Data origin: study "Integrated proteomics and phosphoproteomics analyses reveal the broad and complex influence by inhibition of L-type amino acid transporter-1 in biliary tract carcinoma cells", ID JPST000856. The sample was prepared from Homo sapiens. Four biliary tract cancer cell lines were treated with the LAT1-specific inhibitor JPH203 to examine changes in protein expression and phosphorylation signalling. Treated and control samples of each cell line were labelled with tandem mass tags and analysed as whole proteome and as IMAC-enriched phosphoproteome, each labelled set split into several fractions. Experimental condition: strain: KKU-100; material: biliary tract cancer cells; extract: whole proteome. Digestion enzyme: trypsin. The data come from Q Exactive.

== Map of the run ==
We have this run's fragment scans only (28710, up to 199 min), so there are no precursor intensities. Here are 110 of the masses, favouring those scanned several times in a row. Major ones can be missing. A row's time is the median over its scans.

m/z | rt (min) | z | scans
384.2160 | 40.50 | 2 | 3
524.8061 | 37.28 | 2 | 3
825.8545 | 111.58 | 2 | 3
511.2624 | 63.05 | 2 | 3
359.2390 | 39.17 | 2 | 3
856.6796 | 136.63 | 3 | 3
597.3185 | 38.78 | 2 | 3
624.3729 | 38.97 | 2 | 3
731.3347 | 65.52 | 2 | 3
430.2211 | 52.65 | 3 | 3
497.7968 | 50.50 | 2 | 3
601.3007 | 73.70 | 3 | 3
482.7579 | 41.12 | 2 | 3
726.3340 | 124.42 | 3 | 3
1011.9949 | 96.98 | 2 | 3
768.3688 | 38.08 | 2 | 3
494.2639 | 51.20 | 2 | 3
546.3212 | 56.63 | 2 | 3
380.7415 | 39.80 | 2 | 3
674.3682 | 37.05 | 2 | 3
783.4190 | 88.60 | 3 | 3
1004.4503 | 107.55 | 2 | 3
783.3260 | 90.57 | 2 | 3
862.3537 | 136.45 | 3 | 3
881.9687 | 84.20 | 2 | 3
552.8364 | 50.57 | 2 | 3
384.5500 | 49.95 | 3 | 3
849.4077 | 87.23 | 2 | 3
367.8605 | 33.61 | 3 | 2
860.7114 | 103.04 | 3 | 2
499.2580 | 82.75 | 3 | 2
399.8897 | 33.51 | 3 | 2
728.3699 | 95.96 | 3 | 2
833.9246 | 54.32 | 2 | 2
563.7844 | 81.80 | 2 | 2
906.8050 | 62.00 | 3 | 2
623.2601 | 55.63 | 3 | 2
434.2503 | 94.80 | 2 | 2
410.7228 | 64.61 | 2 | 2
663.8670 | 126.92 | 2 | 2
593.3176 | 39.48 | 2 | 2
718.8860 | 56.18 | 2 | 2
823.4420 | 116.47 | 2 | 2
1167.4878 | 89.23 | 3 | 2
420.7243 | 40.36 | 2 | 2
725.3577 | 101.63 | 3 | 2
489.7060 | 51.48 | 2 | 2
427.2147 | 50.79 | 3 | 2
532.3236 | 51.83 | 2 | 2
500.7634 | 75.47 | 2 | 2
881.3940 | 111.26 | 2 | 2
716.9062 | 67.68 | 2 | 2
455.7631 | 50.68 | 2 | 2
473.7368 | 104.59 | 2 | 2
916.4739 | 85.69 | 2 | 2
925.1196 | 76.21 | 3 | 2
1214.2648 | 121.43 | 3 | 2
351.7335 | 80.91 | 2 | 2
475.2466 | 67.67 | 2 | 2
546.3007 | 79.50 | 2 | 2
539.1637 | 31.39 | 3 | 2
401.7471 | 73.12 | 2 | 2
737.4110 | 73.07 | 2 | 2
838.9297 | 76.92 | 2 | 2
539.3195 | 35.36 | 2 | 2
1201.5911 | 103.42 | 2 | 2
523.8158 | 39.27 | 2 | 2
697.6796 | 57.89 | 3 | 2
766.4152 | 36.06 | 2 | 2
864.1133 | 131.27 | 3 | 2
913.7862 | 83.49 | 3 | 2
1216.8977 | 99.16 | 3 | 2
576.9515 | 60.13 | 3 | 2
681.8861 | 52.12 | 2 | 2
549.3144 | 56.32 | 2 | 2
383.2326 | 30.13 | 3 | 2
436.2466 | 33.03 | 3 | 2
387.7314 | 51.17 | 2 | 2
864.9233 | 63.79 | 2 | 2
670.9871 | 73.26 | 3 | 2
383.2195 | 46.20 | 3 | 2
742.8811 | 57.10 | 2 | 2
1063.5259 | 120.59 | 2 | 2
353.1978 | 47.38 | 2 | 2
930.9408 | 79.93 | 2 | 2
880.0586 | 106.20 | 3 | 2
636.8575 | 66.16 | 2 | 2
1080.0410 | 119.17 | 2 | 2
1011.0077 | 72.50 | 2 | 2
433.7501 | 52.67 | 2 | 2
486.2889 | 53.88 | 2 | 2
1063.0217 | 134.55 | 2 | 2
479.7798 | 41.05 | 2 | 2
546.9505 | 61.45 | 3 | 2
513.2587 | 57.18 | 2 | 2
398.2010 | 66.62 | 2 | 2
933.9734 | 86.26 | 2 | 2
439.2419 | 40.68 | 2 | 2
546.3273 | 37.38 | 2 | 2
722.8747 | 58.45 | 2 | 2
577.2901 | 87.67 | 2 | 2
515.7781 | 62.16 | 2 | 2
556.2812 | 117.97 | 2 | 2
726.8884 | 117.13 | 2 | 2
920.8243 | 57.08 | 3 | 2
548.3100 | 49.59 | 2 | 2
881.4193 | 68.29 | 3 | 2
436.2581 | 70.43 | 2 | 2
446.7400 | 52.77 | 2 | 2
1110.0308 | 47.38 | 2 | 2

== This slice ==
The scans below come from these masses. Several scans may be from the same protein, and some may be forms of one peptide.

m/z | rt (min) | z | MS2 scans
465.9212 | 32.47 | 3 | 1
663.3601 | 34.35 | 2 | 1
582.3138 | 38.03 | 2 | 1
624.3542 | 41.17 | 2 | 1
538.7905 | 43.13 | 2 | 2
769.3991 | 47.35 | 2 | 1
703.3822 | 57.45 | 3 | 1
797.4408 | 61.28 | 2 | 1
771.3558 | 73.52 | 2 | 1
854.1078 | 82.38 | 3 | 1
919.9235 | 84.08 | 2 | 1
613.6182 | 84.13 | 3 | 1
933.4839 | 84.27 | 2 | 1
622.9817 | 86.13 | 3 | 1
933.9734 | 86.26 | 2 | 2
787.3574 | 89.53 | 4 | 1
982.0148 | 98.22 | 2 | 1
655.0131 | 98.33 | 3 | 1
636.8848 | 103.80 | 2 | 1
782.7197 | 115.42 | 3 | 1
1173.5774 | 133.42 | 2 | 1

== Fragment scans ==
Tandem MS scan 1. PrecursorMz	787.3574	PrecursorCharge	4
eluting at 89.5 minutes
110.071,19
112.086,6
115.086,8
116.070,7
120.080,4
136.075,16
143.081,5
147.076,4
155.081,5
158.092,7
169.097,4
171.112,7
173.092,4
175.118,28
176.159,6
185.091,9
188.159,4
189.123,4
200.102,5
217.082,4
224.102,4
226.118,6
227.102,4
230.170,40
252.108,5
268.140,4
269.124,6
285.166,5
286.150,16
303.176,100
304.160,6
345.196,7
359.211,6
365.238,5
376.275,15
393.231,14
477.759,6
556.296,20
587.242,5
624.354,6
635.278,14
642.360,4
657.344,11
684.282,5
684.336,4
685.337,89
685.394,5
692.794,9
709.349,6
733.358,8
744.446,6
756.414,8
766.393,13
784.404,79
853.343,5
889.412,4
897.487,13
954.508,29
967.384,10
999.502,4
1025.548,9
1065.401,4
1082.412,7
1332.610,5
Identified fragments: 175.12 y1 +R; 303.18 y2 +Q; 889.41 y7; 635.28 y10(2+) +NHE; 692.79 y11(2+) +N(+0.98); 684.28 y17(3+); 393.23 b1 +(+229.16)-Y; 556.30 b2 +Y; 685.34 b3 +E; 784.40 b4 +V; 897.49 b5 +L; 954.51 b6 +G; 1025.55 b7 +A; 158.09 y1-NH3; 285.17 y2-H2O; 286.15 y2-NH3; 766.39 b4-H2O; 365.24 a1; 657.34 a3; 756.41 a4; 115.09 int AA-CO; 143.08 int AA; 155.08 int AT-H2O; 171.11 int LG; 173.09 int AT; 200.10 int GAA; 217.08 int TD; 252.11 int NH; 110.07 immonium H; 112.09 immonium R-NH3; 136.08 immonium Y; 230.17 cleaved tag
Top candidate: (+229.16)-YYEVLGAAATTDYN(+0.98)N(+0.98)NHEGREEDQR (moderate)
From: Large proline-rich protein BAG6 (BAG6, P46379), if the peptide is right

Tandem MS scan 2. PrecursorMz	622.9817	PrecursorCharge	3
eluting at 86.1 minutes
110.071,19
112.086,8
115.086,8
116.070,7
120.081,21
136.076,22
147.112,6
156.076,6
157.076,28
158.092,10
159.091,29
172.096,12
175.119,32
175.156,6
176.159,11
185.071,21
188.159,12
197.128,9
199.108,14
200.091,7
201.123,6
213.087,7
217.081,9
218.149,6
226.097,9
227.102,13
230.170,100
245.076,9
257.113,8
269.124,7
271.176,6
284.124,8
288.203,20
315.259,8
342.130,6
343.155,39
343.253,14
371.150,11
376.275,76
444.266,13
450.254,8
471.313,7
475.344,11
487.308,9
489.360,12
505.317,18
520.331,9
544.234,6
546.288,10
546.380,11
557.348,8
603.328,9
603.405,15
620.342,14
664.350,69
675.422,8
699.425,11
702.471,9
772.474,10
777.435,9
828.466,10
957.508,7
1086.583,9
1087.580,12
Identified fragments: 376.28 y1 +K(+229.16); 505.32 y2 +E; 620.34 y3 +N(+0.98); 450.25 b2 +(+229.16)-YG; 664.35 b4 +VD; 777.44 b5 +I; 487.31 y2-H2O; 342.13 int PED; 136.08 immonium Y; 230.17 cleaved tag
Top candidate: (+229.16)-YGVDIPEDEN(+0.98)EK(+229.16) (very high)
From: Interferon-induced GTP-binding protein Mx1 (MX1, P20591)

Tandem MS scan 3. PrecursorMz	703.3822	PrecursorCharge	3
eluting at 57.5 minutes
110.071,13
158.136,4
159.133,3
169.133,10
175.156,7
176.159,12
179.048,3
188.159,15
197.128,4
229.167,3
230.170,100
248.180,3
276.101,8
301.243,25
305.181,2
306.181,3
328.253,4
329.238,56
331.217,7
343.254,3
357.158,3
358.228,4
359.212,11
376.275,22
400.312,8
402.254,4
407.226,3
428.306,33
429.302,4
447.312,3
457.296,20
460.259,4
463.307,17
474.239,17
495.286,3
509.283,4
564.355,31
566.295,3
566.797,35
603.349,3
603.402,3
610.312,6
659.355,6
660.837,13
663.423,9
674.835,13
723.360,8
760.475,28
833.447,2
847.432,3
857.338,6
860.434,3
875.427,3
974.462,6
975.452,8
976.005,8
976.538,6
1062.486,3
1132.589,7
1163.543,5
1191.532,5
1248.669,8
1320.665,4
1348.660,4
Identified fragments: 376.28 y1 +K(+229.16); 463.31 y2 +S; 564.36 y3 +T; 663.42 y4 +V; 760.48 y5 +P; 359.21 b1 +(+229.16)-E; 474.24 b2 +D; 509.28 b5(2+) +K(+229.16)GE; 1132.59 b6 +D; 566.80 b6(2+); 610.31 b7(2+) +S; 1348.66 b8 +E; 674.84 b8(2+); 723.36 b9(2+) +P; 331.22 a1; 1320.67 a8; 659.36 int DK(+229.16)GE; 230.17 cleaved tag
Top candidate: (+229.16)-EDK(+229.16)GEDSEPVTSK(+229.16) (very high)
From: Protein enabled homolog (ENAH, Q8N8S7)

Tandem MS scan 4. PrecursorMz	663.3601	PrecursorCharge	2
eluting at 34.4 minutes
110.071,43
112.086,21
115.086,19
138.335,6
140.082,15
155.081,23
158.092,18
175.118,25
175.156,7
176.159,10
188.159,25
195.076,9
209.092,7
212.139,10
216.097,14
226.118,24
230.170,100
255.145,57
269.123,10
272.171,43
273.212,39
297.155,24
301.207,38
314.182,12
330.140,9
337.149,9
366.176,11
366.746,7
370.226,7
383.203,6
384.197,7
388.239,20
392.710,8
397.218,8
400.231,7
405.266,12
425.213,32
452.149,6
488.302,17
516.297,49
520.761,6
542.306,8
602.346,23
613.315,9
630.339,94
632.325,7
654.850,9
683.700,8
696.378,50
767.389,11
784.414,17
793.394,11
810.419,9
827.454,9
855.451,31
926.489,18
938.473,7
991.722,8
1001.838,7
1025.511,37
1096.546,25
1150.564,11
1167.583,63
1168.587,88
Identified fragments: 175.12 y1 +R; 272.17 y2 +P; 400.23 y3 +Q; 542.31 y5 +AA; 696.38 y7 +PG; 810.42 y8 +N; 938.47 y9 +Q; 1025.51 y10 +S; 301.21 b1 +(+229.16)-A; 388.24 b2 +S; 516.30 b3 +Q; 630.34 b4 +N; 784.41 b6 +PG; 855.45 b7 +A; 926.49 b8 +A; 158.09 y1-NH3; 255.15 y2-NH3; 383.20 y3-NH3; 793.39 y8-NH3; 370.23 b2-H2O; 613.32 b4-NH3; 767.39 b6-NH3; 273.21 a1; 488.30 a3; 602.35 a4; 827.45 a7; 654.85 prec-NH3(2+); 155.08 int PG; 216.10 int SQ; 226.12 int QP; 269.12 int NPG; 297.16 int AQP; 330.14 int SQN; 425.21 int PGAAQ; 112.09 immonium R-NH3; 230.17 cleaved tag
Top candidate: (+229.16)-ASQNPGAAQPR (very high)
From: Melanoma-associated antigen D1 (MAGED1, Q9Y5V3)

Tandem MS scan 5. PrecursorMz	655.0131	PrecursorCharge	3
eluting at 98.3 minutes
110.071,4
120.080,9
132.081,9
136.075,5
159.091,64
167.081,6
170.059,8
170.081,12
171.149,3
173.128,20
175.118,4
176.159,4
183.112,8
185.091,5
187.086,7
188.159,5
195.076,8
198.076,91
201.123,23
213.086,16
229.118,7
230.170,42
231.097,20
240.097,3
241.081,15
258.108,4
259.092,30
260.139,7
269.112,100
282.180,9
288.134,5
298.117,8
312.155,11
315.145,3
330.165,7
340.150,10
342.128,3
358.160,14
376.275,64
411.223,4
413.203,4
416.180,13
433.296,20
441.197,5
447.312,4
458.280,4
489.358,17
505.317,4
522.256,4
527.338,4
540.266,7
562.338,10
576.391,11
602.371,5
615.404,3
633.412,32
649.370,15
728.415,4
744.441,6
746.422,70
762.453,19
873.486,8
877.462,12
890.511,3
Identified fragments: 376.28 y1 +K(+229.16); 489.36 y2 +L; 576.39 y3 +S; 633.41 y4 +G; 762.45 y5 +E; 890.51 y6 +Q; 259.09 b2 +EE; 358.16 b3 +V; 615.40 y4-H2O; 744.44 y5-H2O; 873.49 y6-NH3; 241.08 b2-H2O; 340.15 b3-H2O; 540.27 b5-H2O; 231.10 a2; 330.17 a3; 159.09 immonium W; 230.17 cleaved tag
Top candidate: EEVVTVETWQEGSLK(+229.16) (very high)
From: Glutathione S-transferase P (GSTP1, P09211)

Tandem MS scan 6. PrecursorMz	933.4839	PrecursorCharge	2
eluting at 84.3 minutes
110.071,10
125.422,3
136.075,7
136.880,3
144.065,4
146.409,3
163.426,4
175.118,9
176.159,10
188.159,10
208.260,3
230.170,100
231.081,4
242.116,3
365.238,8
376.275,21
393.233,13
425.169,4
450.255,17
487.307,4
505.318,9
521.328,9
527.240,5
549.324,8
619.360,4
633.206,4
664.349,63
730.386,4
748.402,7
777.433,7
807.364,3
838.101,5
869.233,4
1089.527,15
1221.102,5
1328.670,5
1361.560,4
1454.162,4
Against scan 2, this peptide measures about 0.97 Da lighter. The peaks in common include that scan's b2, b4, b5, y1 and y2. Shifted by that mass: scan 2's y3 to 619.36.
Identified fragments: 376.28 y1 +K(+229.16); 505.32 y2 +E; 619.36 y3 +N; 748.40 y4 +E; 1089.53 y7 +PED; 393.23 b1 +(+229.16)-Y; 450.26 b2 +G; 549.32 b3 +V; 664.35 b4 +D; 777.43 b5 +I; 487.31 y2-H2O; 730.39 y4-H2O; 365.24 a1; 521.33 a3; 136.08 immonium Y; 230.17 cleaved tag
Top candidate: (+229.16)-YGVDIPEDENEK(+229.16) (very high)
From: Interferon-induced GTP-binding protein Mx1 (MX1, P20591)

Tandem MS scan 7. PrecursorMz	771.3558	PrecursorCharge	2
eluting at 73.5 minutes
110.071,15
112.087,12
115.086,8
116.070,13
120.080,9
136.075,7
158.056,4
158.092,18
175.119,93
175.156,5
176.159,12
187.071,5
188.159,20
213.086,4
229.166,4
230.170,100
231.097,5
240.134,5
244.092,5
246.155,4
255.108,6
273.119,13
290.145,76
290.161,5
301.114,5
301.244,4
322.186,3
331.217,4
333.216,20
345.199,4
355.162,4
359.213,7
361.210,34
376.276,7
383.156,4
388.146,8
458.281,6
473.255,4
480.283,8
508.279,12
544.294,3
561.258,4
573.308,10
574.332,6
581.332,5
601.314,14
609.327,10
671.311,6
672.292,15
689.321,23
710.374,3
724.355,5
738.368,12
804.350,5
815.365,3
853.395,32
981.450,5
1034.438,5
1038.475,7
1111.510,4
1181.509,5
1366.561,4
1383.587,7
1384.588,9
Identified fragments: 175.12 y1 +R; 290.15 y2 +D; 561.26 y5 +GVD; 689.32 y6 +Q; 804.35 y7 +D; 1034.44 y9 +TE; 1181.51 y10 +F; 361.21 b1 +(+229.16)-M; 508.28 b2 +F; 609.33 b3 +T; 738.37 b4 +E; 853.40 b5 +D; 981.45 b6 +Q; 1038.48 b7 +G; 158.09 y1-NH3; 273.12 y2-NH3; 388.15 y3-NH3; 671.31 y6-H2O; 672.29 y6-NH3; 333.22 a1; 480.28 a2; 581.33 a3; 710.37 a4; 213.09 int TE-H2O; 231.10 int TE; 244.09 int DQ; 301.11 int DQG; 112.09 immonium R-NH3; 120.08 immonium F; 230.17 cleaved tag
Top candidate: (+229.16)-MFTEDQGVDDR (very high)
From: Nuclear autoantigen Sp-100 (SP100, P23497)

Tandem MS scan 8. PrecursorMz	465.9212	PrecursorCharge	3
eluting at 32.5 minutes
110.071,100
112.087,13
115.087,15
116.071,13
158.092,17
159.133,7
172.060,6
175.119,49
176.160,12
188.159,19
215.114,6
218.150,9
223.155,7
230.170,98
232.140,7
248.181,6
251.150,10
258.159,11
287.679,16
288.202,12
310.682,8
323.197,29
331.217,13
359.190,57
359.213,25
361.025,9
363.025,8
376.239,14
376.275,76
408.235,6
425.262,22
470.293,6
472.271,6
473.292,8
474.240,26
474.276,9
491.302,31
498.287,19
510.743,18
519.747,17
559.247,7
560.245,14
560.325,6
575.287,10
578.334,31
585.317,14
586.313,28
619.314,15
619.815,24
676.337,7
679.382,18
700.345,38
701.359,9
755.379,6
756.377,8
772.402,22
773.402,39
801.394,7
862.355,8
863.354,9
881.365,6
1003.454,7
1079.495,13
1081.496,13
Identified fragments: 376.28 y1 +K(+229.16); 491.30 y2 +D; 578.33 y3 +S; 679.38 y4 +T; 359.21 b1 +(+229.16)-E; 258.16 b2(2+) +R; 359.19 b4(2+) +SD; 510.74 b7(2+) +TSD; 473.29 y2-H2O; 474.28 y2-NH3; 560.33 y3-H2O; 498.29 b2-NH3; 585.32 b3-NH3; 700.35 b4-NH3; 801.39 b5-NH3; 1003.45 b7-NH3; 331.22 a1; 112.09 immonium R-NH3; 230.17 cleaved tag
Top candidate: (+229.16)-ERSDTSDK(+229.16) (very high)
From: Interferon-induced GTP-binding protein Mx1 (MX1, P20591)

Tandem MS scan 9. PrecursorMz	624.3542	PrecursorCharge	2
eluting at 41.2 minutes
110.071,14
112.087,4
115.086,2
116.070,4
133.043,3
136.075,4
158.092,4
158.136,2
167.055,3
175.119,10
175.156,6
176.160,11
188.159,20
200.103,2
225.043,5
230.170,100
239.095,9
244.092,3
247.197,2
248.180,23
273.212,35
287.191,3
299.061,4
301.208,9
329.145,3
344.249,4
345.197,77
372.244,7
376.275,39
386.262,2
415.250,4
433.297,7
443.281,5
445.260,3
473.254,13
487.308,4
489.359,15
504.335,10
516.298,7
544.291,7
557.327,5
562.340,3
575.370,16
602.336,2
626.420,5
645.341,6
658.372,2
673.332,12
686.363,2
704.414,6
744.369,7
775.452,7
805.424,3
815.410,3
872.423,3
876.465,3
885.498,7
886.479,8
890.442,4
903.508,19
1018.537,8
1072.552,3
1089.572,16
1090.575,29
Identified fragments: 376.28 y1 +K(+229.16); 433.30 y2 +G; 562.34 y3 +E; 805.42 y5 +NE; 876.47 y6 +A; 301.21 b1 +(+229.16)-A; 372.24 b2 +A; 443.28 b3 +A; 557.33 b4 +N; 686.36 b5 +E; 815.41 b6 +E; 872.42 b7 +G; 273.21 a1; 344.25 a2; 658.37 a5; 230.17 cleaved tag
Top candidate: (+229.16)-AAANEEGK(+229.16) (very high)
From: Protocadherin Fat 4 (FAT4, Q6V0I7)

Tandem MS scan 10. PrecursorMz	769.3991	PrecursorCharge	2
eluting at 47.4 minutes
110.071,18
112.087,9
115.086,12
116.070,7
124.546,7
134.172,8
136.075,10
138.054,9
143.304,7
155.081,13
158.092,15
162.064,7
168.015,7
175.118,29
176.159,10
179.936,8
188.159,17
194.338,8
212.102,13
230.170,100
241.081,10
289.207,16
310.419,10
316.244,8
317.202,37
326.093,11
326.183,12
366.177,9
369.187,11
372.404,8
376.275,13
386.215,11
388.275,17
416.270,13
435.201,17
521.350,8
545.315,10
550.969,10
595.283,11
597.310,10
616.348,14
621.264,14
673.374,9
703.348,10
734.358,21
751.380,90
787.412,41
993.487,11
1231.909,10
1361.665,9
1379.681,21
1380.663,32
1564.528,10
Identified fragments: 175.12 y1 +R; 386.22 y4 +PGG; 597.31 y7 +GPG; 751.38 y9 +PG; 993.49 y12 +AGN; 317.20 b1 +(+229.16)-S; 416.27 b2 +V; 545.32 b3 +Q(+0.98); 616.35 b4 +A; 673.37 b5 +G; 787.41 b6 +N; 158.09 y1-NH3; 369.19 y4-NH3; 734.36 y9-NH3; 289.21 a1; 388.28 a2; 155.08 int PG; 212.10 int NP; 366.18 int PGGPG; 112.09 immonium R-NH3; 230.17 cleaved tag
Top candidate: (+229.16)-SVQ(+0.98)AGNPGGPGPGGR (very high)
From: Far upstream element-binding protein 1 (FUBP1, Q96AE4)

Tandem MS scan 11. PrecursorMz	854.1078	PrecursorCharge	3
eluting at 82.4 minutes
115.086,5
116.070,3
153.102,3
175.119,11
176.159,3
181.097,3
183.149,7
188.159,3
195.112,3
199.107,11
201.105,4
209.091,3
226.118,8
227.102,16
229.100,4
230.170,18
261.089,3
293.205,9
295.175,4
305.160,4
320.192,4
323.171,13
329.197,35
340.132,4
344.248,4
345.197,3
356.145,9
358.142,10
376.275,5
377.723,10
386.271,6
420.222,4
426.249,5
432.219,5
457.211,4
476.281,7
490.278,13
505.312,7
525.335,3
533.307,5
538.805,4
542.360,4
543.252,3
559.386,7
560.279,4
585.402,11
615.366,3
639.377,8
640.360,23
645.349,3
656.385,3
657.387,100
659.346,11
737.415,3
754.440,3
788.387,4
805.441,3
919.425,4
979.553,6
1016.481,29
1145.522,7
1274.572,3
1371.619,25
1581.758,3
Identified fragments: 175.12 y1 +R; 432.22 y4 +GAE; 560.28 y5 +Q; 659.35 y6 +V; 788.39 y7 +E; 919.43 y8 +M; 1016.48 y9 +P; 1145.52 y10 +E; 1274.57 y11 +E; 1371.62 y12 +P; 1581.76 y14 +PL; 386.27 b1 +(+229.16)-R; 542.36 b3 +VG; 657.39 b4 +D; 329.20 b4(2+); 754.44 b5 +P; 377.72 b5(2+); 426.25 b6(2+) +P; 979.55 b7 +Q; 490.28 b7(2+); 538.81 b8(2+) +P; 543.25 y5-NH3; 525.34 b3-NH3; 639.38 b4-H2O; 640.36 b4-NH3; 320.19 b4-H2O(2+); 737.42 b5-NH3; 195.11 int PP; 199.11 int PE-CO; 201.11 int PM-CO; 209.09 int PE-H2O; 226.12 int PQ; 227.10 int PE; 229.10 int PM; 261.09 int ME; 323.17 int PPQ; 340.13 int EPM-H2O; 356.15 int PEE; 358.14 int EPM; 420.22 int PPQP; 457.21 int PMEV; 533.31 int PPQPL; 230.17 cleaved tag
Top candidate: (+229.16)-RVGDPPQPLPEEPMEVQGAER (very high)
From: Large proline-rich protein BAG6 (BAG6, P46379)

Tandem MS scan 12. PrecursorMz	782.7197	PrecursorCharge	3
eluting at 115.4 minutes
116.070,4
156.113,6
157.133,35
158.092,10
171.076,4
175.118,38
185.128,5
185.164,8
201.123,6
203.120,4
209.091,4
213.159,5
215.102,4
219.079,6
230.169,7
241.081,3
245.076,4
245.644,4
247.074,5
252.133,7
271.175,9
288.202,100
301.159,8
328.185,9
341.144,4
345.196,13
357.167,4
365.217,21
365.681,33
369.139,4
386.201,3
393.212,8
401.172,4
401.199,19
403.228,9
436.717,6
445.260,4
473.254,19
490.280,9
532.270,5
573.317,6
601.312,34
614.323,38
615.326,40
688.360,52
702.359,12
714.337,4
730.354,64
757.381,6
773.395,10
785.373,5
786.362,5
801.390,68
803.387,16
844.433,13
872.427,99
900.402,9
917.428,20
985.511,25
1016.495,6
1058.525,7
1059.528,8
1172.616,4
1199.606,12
Identified fragments: 175.12 y1 +R; 288.20 y2 +L; 403.23 y3 +D; 532.27 y4 +E; 688.36 y6 +GV; 803.39 y7 +D; 917.43 y8 +N; 1016.50 y9 +V; 345.20 b1 +(+229.16)-D; 473.25 b2 +Q; 601.31 b3 +Q; 730.35 b4 +E; 801.39 b5 +A; 872.43 b6 +A; 985.51 b7 +L; 1199.61 b9 +VD; 158.09 y1-NH3; 271.18 y2-NH3; 386.20 y3-NH3; 785.37 y7-H2O; 786.36 y7-NH3; 900.40 y8-NH3; 445.26 a2; 573.32 a3; 702.36 a4; 773.40 a5; 844.43 a6; 157.13 int AL-CO; 185.13 int AL; 185.16 int LV-CO; 213.16 int LV; 215.10 int VD; 219.08 int DM-CO; 245.08 int ED; 247.07 int DM; 328.19 int LVD; 230.17 cleaved tag
Top candidate: (+229.16)-DQQEAALVDMVNDGVEDLR (very high)
From: Glutathione S-transferase P (GSTP1, P09211)

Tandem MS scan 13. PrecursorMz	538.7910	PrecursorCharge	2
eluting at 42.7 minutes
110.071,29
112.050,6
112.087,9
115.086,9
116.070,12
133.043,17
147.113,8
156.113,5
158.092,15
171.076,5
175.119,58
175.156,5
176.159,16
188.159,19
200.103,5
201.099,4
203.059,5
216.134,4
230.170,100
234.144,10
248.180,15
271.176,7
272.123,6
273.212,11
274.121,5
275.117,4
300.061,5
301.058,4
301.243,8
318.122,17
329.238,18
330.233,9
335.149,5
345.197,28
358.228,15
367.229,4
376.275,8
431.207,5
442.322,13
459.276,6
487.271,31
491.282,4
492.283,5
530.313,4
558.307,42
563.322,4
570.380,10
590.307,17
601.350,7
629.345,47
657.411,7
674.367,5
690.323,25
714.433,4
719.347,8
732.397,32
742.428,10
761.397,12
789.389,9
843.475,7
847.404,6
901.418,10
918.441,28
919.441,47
Identified fragments: 175.12 y1 +R; 335.15 y2 +C(+57.02); 590.31 y5 +AAL; 719.35 y6 +E; 358.23 b1 +(+229.16)-Q; 487.27 b2 +E; 558.31 b3 +A; 629.35 b4 +A; 742.43 b5 +L; 158.09 y1-NH3; 318.12 y2-NH3; 431.21 y3-NH3; 330.23 a1; 459.28 a2; 530.31 a3; 601.35 a4; 714.43 a5; 272.12 int EAA; 112.09 immonium R-NH3; 133.04 immonium C(cam); 230.17 cleaved tag
Top candidate: (+229.16)-QEAALC(+57.02)R (very high)
From: WW domain-containing transcription regulator protein 1 (WWTR1, Q9GZV5)

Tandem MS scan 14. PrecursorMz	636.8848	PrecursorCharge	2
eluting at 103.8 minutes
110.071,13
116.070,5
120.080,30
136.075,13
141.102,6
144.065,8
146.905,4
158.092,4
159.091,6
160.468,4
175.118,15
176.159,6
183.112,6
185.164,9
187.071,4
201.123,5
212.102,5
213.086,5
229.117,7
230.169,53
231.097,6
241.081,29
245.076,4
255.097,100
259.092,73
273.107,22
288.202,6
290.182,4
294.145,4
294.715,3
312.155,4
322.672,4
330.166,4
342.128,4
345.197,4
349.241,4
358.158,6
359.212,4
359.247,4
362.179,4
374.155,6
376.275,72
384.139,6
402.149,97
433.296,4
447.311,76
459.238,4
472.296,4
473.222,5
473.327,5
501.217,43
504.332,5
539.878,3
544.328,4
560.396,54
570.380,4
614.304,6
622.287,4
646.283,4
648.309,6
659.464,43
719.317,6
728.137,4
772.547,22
Identified fragments: 376.28 y1 +K(+229.16); 447.31 y2 +A; 560.40 y3 +I; 659.46 y4 +V; 772.55 y5 +I; 144.07 b1 +(+42.01)-T; 273.11 b2 +E; 402.15 b3 +E; 501.22 b4 +V; 614.30 b5 +I; 359.25 y1-NH3; 255.10 b2-H2O; 384.14 b3-H2O; 116.07 a1; 374.16 a3; 473.22 a4; 201.12 int EV-CO; 229.12 int EV; 231.10 int EE-CO; 241.08 int EE-H2O; 259.09 int EE; 358.16 int EEV; 230.17 cleaved tag
Top candidate: (+42.01)-TEEVIVIAK(+229.16) (very high)
From: Cytoplasmic protein NCK2 (NCK2, O43639)

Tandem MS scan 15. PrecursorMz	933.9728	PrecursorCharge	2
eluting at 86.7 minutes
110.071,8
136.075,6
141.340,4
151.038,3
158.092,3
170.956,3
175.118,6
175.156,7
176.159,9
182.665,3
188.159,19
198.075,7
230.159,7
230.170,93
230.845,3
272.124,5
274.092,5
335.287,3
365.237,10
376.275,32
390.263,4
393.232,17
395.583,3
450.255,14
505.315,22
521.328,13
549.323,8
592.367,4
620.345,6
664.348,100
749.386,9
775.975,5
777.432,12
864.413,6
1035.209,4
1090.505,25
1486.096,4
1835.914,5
Same neutral mass as scan 2, at another charge. Shared peaks include scan 2's b2, b4, b5, y1, y2 and y3.
Identified fragments: 376.28 y1 +K(+229.16); 505.32 y2 +E; 620.35 y3 +N(+0.98); 749.39 y4 +E; 864.41 y5 +D; 1090.51 y7 +PE; 393.23 b1 +(+229.16)-Y; 450.26 b2 +G; 549.32 b3 +V; 664.35 b4 +D; 777.43 b5 +I; 365.24 a1; 521.33 a3; 272.12 int GVD; 136.08 immonium Y; 230.17 cleaved tag
Top candidate: (+229.16)-YGVDIPEDEN(+0.98)EK(+229.16) (very high)
From: Interferon-induced GTP-binding protein Mx1 (MX1, P20591)

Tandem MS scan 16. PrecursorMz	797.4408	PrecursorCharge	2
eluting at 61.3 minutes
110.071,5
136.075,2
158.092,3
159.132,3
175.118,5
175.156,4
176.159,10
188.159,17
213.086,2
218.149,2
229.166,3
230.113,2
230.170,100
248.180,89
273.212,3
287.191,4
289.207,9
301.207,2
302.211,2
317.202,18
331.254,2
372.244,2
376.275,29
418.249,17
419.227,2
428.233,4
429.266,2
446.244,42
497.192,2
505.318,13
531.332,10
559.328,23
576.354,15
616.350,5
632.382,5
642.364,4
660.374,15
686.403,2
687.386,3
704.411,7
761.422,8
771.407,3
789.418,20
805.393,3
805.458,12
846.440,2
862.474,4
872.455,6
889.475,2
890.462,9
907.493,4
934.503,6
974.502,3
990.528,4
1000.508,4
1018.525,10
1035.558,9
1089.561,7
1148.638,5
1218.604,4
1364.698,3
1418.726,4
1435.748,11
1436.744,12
Identified fragments: 376.28 y1 +K(+229.16); 505.32 y2 +E; 576.35 y3 +A; 704.41 y4 +Q; 805.46 y5 +T; 934.50 y6 +E; 1035.56 y7 +T; 1148.64 y8 +L; 317.20 b1 +(+229.16)-S; 446.24 b2 +E; 559.33 b3 +L; 660.37 b4 +T; 789.42 b5 +E; 890.46 b6 +T; 1018.53 b7 +Q; 1089.56 b8 +A; 1218.60 b9 +E; 686.40 y4-H2O; 687.39 y4-NH3; 428.23 b2-H2O; 642.36 b4-H2O; 771.41 b5-H2O; 872.46 b6-H2O; 1000.51 b7-H2O; 289.21 a1; 418.25 a2; 531.33 a3; 632.38 a4; 761.42 a5; 862.47 a6; 990.53 a7; 230.11 int TQ; 230.17 cleaved tag
Top candidate: (+229.16)-SELTETQAEK(+229.16) (very high)
From: Golgi-associated PDZ and coiled-coil motif-containing protein (GOPC, Q9HD26)

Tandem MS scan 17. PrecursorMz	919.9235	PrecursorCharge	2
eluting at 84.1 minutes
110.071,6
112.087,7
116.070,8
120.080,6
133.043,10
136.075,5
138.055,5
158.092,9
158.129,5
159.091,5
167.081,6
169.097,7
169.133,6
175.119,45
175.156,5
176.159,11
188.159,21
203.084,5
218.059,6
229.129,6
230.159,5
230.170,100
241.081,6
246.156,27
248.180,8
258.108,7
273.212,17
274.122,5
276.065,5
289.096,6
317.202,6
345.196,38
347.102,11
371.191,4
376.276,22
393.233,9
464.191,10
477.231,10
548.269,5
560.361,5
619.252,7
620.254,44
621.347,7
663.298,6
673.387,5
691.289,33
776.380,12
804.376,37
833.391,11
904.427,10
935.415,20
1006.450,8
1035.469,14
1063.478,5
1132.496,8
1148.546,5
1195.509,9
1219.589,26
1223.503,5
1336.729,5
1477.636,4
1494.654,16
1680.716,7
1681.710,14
Identified fragments: 175.12 y1 +R; 246.16 y2 +A; 833.39 y7; 904.43 y8 +A; 1035.47 y9 +M; 1148.55 y10 +L; 1219.59 y11 +A; 1494.65 y13 +C(+57.02)D; 345.20 b1 +(+229.16)-D; 620.25 b3 +C(+57.02)D; 691.29 b4 +A; 804.38 b5 +L; 935.42 b6 +M; 1006.45 b7 +A; 1063.48 b8 +G; 1223.50 b9 +C(+57.02); 158.09 y1-NH3; 229.13 y2-NH3; 317.20 a1; 477.23 a2; 663.30 a4; 776.38 a5; 1195.51 a9; 203.08 int MA; 218.06 int GC(+57.02); 258.11 int QE; 274.12 int C(+57.02)I; 276.07 int C(+57.02)D; 289.10 int AGC(+57.02); 347.10 int C(+57.02)DA; 371.19 int IQE; 112.09 immonium R-NH3; 133.04 immonium C(cam); 230.17 cleaved tag
Top candidate: (+229.16)-DC(+57.02)DALMAGC(+57.02)IQEAR (very high)
From: Cyclin-dependent kinase inhibitor 1 (CDKN1A, P38936)

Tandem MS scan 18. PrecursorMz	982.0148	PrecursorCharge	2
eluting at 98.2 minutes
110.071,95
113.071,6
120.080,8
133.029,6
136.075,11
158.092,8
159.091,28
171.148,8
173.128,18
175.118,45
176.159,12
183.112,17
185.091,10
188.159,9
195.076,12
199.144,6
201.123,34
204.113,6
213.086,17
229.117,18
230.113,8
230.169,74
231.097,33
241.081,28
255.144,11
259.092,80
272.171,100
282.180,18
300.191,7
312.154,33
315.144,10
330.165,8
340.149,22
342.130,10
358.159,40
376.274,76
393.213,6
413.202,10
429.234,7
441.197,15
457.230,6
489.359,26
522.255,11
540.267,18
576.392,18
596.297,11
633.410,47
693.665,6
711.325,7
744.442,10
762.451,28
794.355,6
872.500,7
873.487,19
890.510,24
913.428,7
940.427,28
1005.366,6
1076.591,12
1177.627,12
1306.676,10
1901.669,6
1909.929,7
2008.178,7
Same neutral mass as scan 5, in a different charge state and at about the same time. The peaks in common include scan 5's b2, b3, y1, y2, y3, y4, y5 and y6.
Identified fragments: 376.27 y1 +K(+229.16); 489.36 y2 +L; 576.39 y3 +S; 633.41 y4 +G; 762.45 y5 +E; 890.51 y6 +Q; 1076.59 y7 +W; 1177.63 y8 +T; 1306.68 y9 +E; 259.09 b2 +EE; 358.16 b3 +V; 457.23 b4 +V; 744.44 y5-H2O; 872.50 y6-H2O; 873.49 y6-NH3; 241.08 b2-H2O; 340.15 b3-H2O; 540.27 b5-H2O; 231.10 a2; 330.17 a3; 429.23 a4; 171.15 int VV-CO; 173.13 int VT-CO; 183.11 int VT-H2O; 199.14 int VV; 201.12 int VT; 229.12 int EV; 282.18 int VVT-H2O; 300.19 int VVT; 315.14 int WQ; 159.09 immonium W; 230.17 cleaved tag
Top candidate: EEVVTVETWQEGSLK(+229.16) (very high)
From: Glutathione S-transferase P (GSTP1, P09211)

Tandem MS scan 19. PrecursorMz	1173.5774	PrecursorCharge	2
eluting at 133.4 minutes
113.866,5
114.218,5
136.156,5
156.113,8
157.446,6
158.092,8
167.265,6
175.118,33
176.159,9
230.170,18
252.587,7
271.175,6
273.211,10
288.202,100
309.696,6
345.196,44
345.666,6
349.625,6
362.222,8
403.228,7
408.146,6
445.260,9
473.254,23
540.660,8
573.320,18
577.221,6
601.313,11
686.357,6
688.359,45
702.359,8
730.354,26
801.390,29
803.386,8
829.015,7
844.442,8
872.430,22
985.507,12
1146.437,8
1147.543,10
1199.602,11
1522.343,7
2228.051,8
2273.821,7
The same neutral mass as scan 12, in a different charge state, but 18 min later. Shared peaks include that scan's b6, b7, b9, y1, y2, y3, y6 and y7.
Identified fragments: 175.12 y1 +R; 288.20 y2 +L; 403.23 y3 +D; 688.36 y6 +GVE; 803.39 y7 +D; 1147.54 y10 +MVN; 345.20 b1 +(+229.16)-D; 473.25 b2 +Q; 601.31 b3 +Q; 730.35 b4 +E; 801.39 b5 +A; 872.43 b6 +A; 985.51 b7 +L; 1199.60 b9 +VD; 158.09 y1-NH3; 271.18 y2-NH3; 445.26 a2; 573.32 a3; 702.36 a4; 230.17 cleaved tag
Top candidate: (+229.16)-DQQEAALVDMVNDGVEDLR (very high)
From: Glutathione S-transferase P (GSTP1, P09211)

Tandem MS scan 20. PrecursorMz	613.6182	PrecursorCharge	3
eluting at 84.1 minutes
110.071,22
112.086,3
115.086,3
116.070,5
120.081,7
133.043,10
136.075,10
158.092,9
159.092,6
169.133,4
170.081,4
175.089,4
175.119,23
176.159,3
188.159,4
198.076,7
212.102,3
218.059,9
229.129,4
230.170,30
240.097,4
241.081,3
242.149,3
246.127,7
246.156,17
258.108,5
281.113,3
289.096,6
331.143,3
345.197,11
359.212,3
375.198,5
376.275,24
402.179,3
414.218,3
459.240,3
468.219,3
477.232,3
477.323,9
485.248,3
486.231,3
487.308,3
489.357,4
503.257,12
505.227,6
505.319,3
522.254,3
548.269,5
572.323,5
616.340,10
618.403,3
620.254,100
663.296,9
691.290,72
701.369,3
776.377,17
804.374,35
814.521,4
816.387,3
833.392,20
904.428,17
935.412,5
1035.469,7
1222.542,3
The same neutral mass as scan 17, in a different charge state and at about the same time. The peaks in common include scan 17's b4, b5, b6, y1, y2, y7, y8 and y9.
Identified fragments: 175.12 y1 +R; 246.16 y2 +A; 375.20 y3 +E; 503.26 y4 +Q; 616.34 y5 +I; 776.38 y6 +C(+57.02); 833.39 y7 +G; 904.43 y8 +A; 1035.47 y9 +M; 345.20 b1 +(+229.16)-D; 505.23 b2 +C(+57.02); 620.25 b3 +D; 691.29 b4 +A; 804.37 b5 +L; 935.41 b6 +M; 158.09 y1-NH3; 229.13 y2-NH3; 485.25 y4-H2O; 486.23 y4-NH3; 477.23 a2; 663.30 a4; 218.06 int GC(+57.02); 240.10 int QE-H2O; 242.15 int IQ; 258.11 int QE; 289.10 int AGC(+57.02); 331.14 int GC(+57.02)I; 402.18 int C(+57.02)IQ; 112.09 immonium R-NH3; 133.04 immonium C(cam); 230.17 cleaved tag
Top candidate: (+229.16)-DC(+57.02)DALMAGC(+57.02)IQEAR (very high)
From: Cyclin-dependent kinase inhibitor 1 (CDKN1A, P38936)

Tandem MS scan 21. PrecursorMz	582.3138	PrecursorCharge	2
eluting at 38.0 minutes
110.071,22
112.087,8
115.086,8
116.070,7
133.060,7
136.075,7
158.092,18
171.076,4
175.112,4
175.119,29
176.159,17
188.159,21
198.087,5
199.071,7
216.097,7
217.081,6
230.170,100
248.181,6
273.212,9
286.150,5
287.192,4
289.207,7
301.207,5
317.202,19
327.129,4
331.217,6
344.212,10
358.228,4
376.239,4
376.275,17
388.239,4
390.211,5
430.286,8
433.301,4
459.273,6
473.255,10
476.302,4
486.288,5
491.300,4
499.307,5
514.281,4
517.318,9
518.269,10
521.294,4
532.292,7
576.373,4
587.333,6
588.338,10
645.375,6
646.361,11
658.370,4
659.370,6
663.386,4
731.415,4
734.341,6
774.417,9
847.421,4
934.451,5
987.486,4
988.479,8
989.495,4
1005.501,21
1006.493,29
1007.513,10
Identified fragments: 175.12 y1 +R; 390.21 y4 +SGA; 518.27 y5 +Q; 734.34 y7 +SQ(+0.98); 847.42 y8 +I; 317.20 b1 +(+229.16)-S; 430.29 b2 +I; 517.32 b3 +S; 646.36 b4 +Q(+0.98); 774.42 b5 +Q; 989.50 b8 +SGA; 158.09 y1-NH3; 286.15 y3-NH3; 499.31 b3-H2O; 289.21 a1; 198.09 int SGA-H2O; 216.10 int SGA; 112.09 immonium R-NH3; 230.17 cleaved tag
Top candidate: (+229.16)-SISQ(+0.98)QSGAR (high); or (+229.16)-SISQQ(+0.98)SGAR (very low)
The doubt is over which residue is modified.
From: Far upstream element-binding protein 1 (FUBP1, Q96AE4)

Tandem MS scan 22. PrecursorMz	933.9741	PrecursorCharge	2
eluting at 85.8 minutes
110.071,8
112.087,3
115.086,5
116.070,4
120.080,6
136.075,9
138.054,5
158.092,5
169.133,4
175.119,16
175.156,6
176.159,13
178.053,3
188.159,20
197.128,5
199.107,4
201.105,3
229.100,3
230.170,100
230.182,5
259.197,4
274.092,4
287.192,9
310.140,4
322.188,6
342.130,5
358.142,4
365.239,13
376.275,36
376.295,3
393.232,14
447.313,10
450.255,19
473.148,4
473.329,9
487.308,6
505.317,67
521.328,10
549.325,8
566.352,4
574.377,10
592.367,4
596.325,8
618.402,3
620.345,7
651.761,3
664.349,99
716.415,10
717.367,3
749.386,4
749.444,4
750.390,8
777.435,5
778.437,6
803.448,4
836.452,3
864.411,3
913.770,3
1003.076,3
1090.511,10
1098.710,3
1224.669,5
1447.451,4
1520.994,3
Same precursor as scan 15. The peaks in common include scan 15's b4, b5, y1, y2, y3, y4, y5 and y7.
Identified fragments: 376.28 y1 +K(+229.16); 505.32 y2 +E; 620.35 y3 +N(+0.98); 749.39 y4 +E; 864.41 y5 +D; 1090.51 y7 +PE; 393.23 b1 +(+229.16)-Y; 450.26 b2 +G; 549.33 b3 +V; 664.35 b4 +D; 777.44 b5 +I; 487.31 y2-H2O; 365.24 a1; 521.33 a3; 342.13 int PED; 136.08 immonium Y; 230.17 cleaved tag
Top candidate: (+229.16)-YGVDIPEDEN(+0.98)EK(+229.16) (very high)
From: Interferon-induced GTP-binding protein Mx1 (MX1, P20591)

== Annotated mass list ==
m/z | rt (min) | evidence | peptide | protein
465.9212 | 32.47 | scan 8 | (+229.16)-ERSDTSDK(+229.16) | MX1
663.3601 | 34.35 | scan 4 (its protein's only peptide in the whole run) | (+229.16)-ASQNPGAAQPR | MAGED1 (rests on one peptide)
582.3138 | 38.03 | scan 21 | (+229.16)-SISQ(+0.98)QSGAR (site uncertain) | FUBP1
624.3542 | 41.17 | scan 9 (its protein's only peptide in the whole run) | (+229.16)-AAANEEGK(+229.16) | FAT4 (rests on one peptide)
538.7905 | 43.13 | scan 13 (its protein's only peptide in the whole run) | (+229.16)-QEAALC(+57.02)R | WWTR1 (rests on one peptide)
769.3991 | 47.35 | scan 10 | (+229.16)-SVQ(+0.98)AGNPGGPGPGGR | FUBP1
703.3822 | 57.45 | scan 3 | (+229.16)-EDK(+229.16)GEDSEPVTSK(+229.16) | ENAH
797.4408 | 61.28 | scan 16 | (+229.16)-SELTETQAEK(+229.16) | GOPC
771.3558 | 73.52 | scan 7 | (+229.16)-MFTEDQGVDDR | SP100
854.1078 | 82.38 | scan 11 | (+229.16)-RVGDPPQPLPEEPMEVQGAER | BAG6
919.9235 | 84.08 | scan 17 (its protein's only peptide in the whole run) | (+229.16)-DC(+57.02)DALMAGC(+57.02)IQEAR | CDKN1A (rests on one peptide)
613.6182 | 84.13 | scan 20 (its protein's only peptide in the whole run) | (+229.16)-DC(+57.02)DALMAGC(+57.02)IQEAR | CDKN1A (rests on one peptide)
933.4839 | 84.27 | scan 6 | (+229.16)-YGVDIPEDENEK(+229.16) | MX1
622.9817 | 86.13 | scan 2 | (+229.16)-YGVDIPEDEN(+0.98)EK(+229.16) | MX1
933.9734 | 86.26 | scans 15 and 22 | (+229.16)-YGVDIPEDEN(+0.98)EK(+229.16) | MX1
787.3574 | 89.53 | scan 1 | (+229.16)-YYEVLGAAATTDYN(+0.98)N(+0.98)NHEGREEDQR (uncertain) | BAG6, if the peptide is right
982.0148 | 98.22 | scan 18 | EEVVTVETWQEGSLK(+229.16) | GSTP1
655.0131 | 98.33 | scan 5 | EEVVTVETWQEGSLK(+229.16) | GSTP1
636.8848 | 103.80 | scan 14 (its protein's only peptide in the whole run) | (+42.01)-TEEVIVIAK(+229.16) | NCK2 (rests on one peptide)
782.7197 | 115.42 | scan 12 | (+229.16)-DQQEAALVDMVNDGVEDLR | GSTP1
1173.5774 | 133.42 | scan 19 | (+229.16)-DQQEAALVDMVNDGVEDLR | GSTP1

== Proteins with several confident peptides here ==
- Scans 2, 6, 8, 15 and 22: 2 peptides of Interferon-induced GTP-binding protein Mx1 (MX1, P20591). These scans cover residues 360-371 and 632-639 of its 662 residues.
- Scans 5, 12, 18 and 19: 2 peptides of Glutathione S-transferase P (GSTP1, P09211). These scans cover residues 31-45 and 83-101 of its 210 residues.
- Scans 10 and 21: 2 peptides of Far upstream element-binding protein 1 (FUBP1, Q96AE4). These scans cover residues 345-359 and 401-409 of its 644 residues.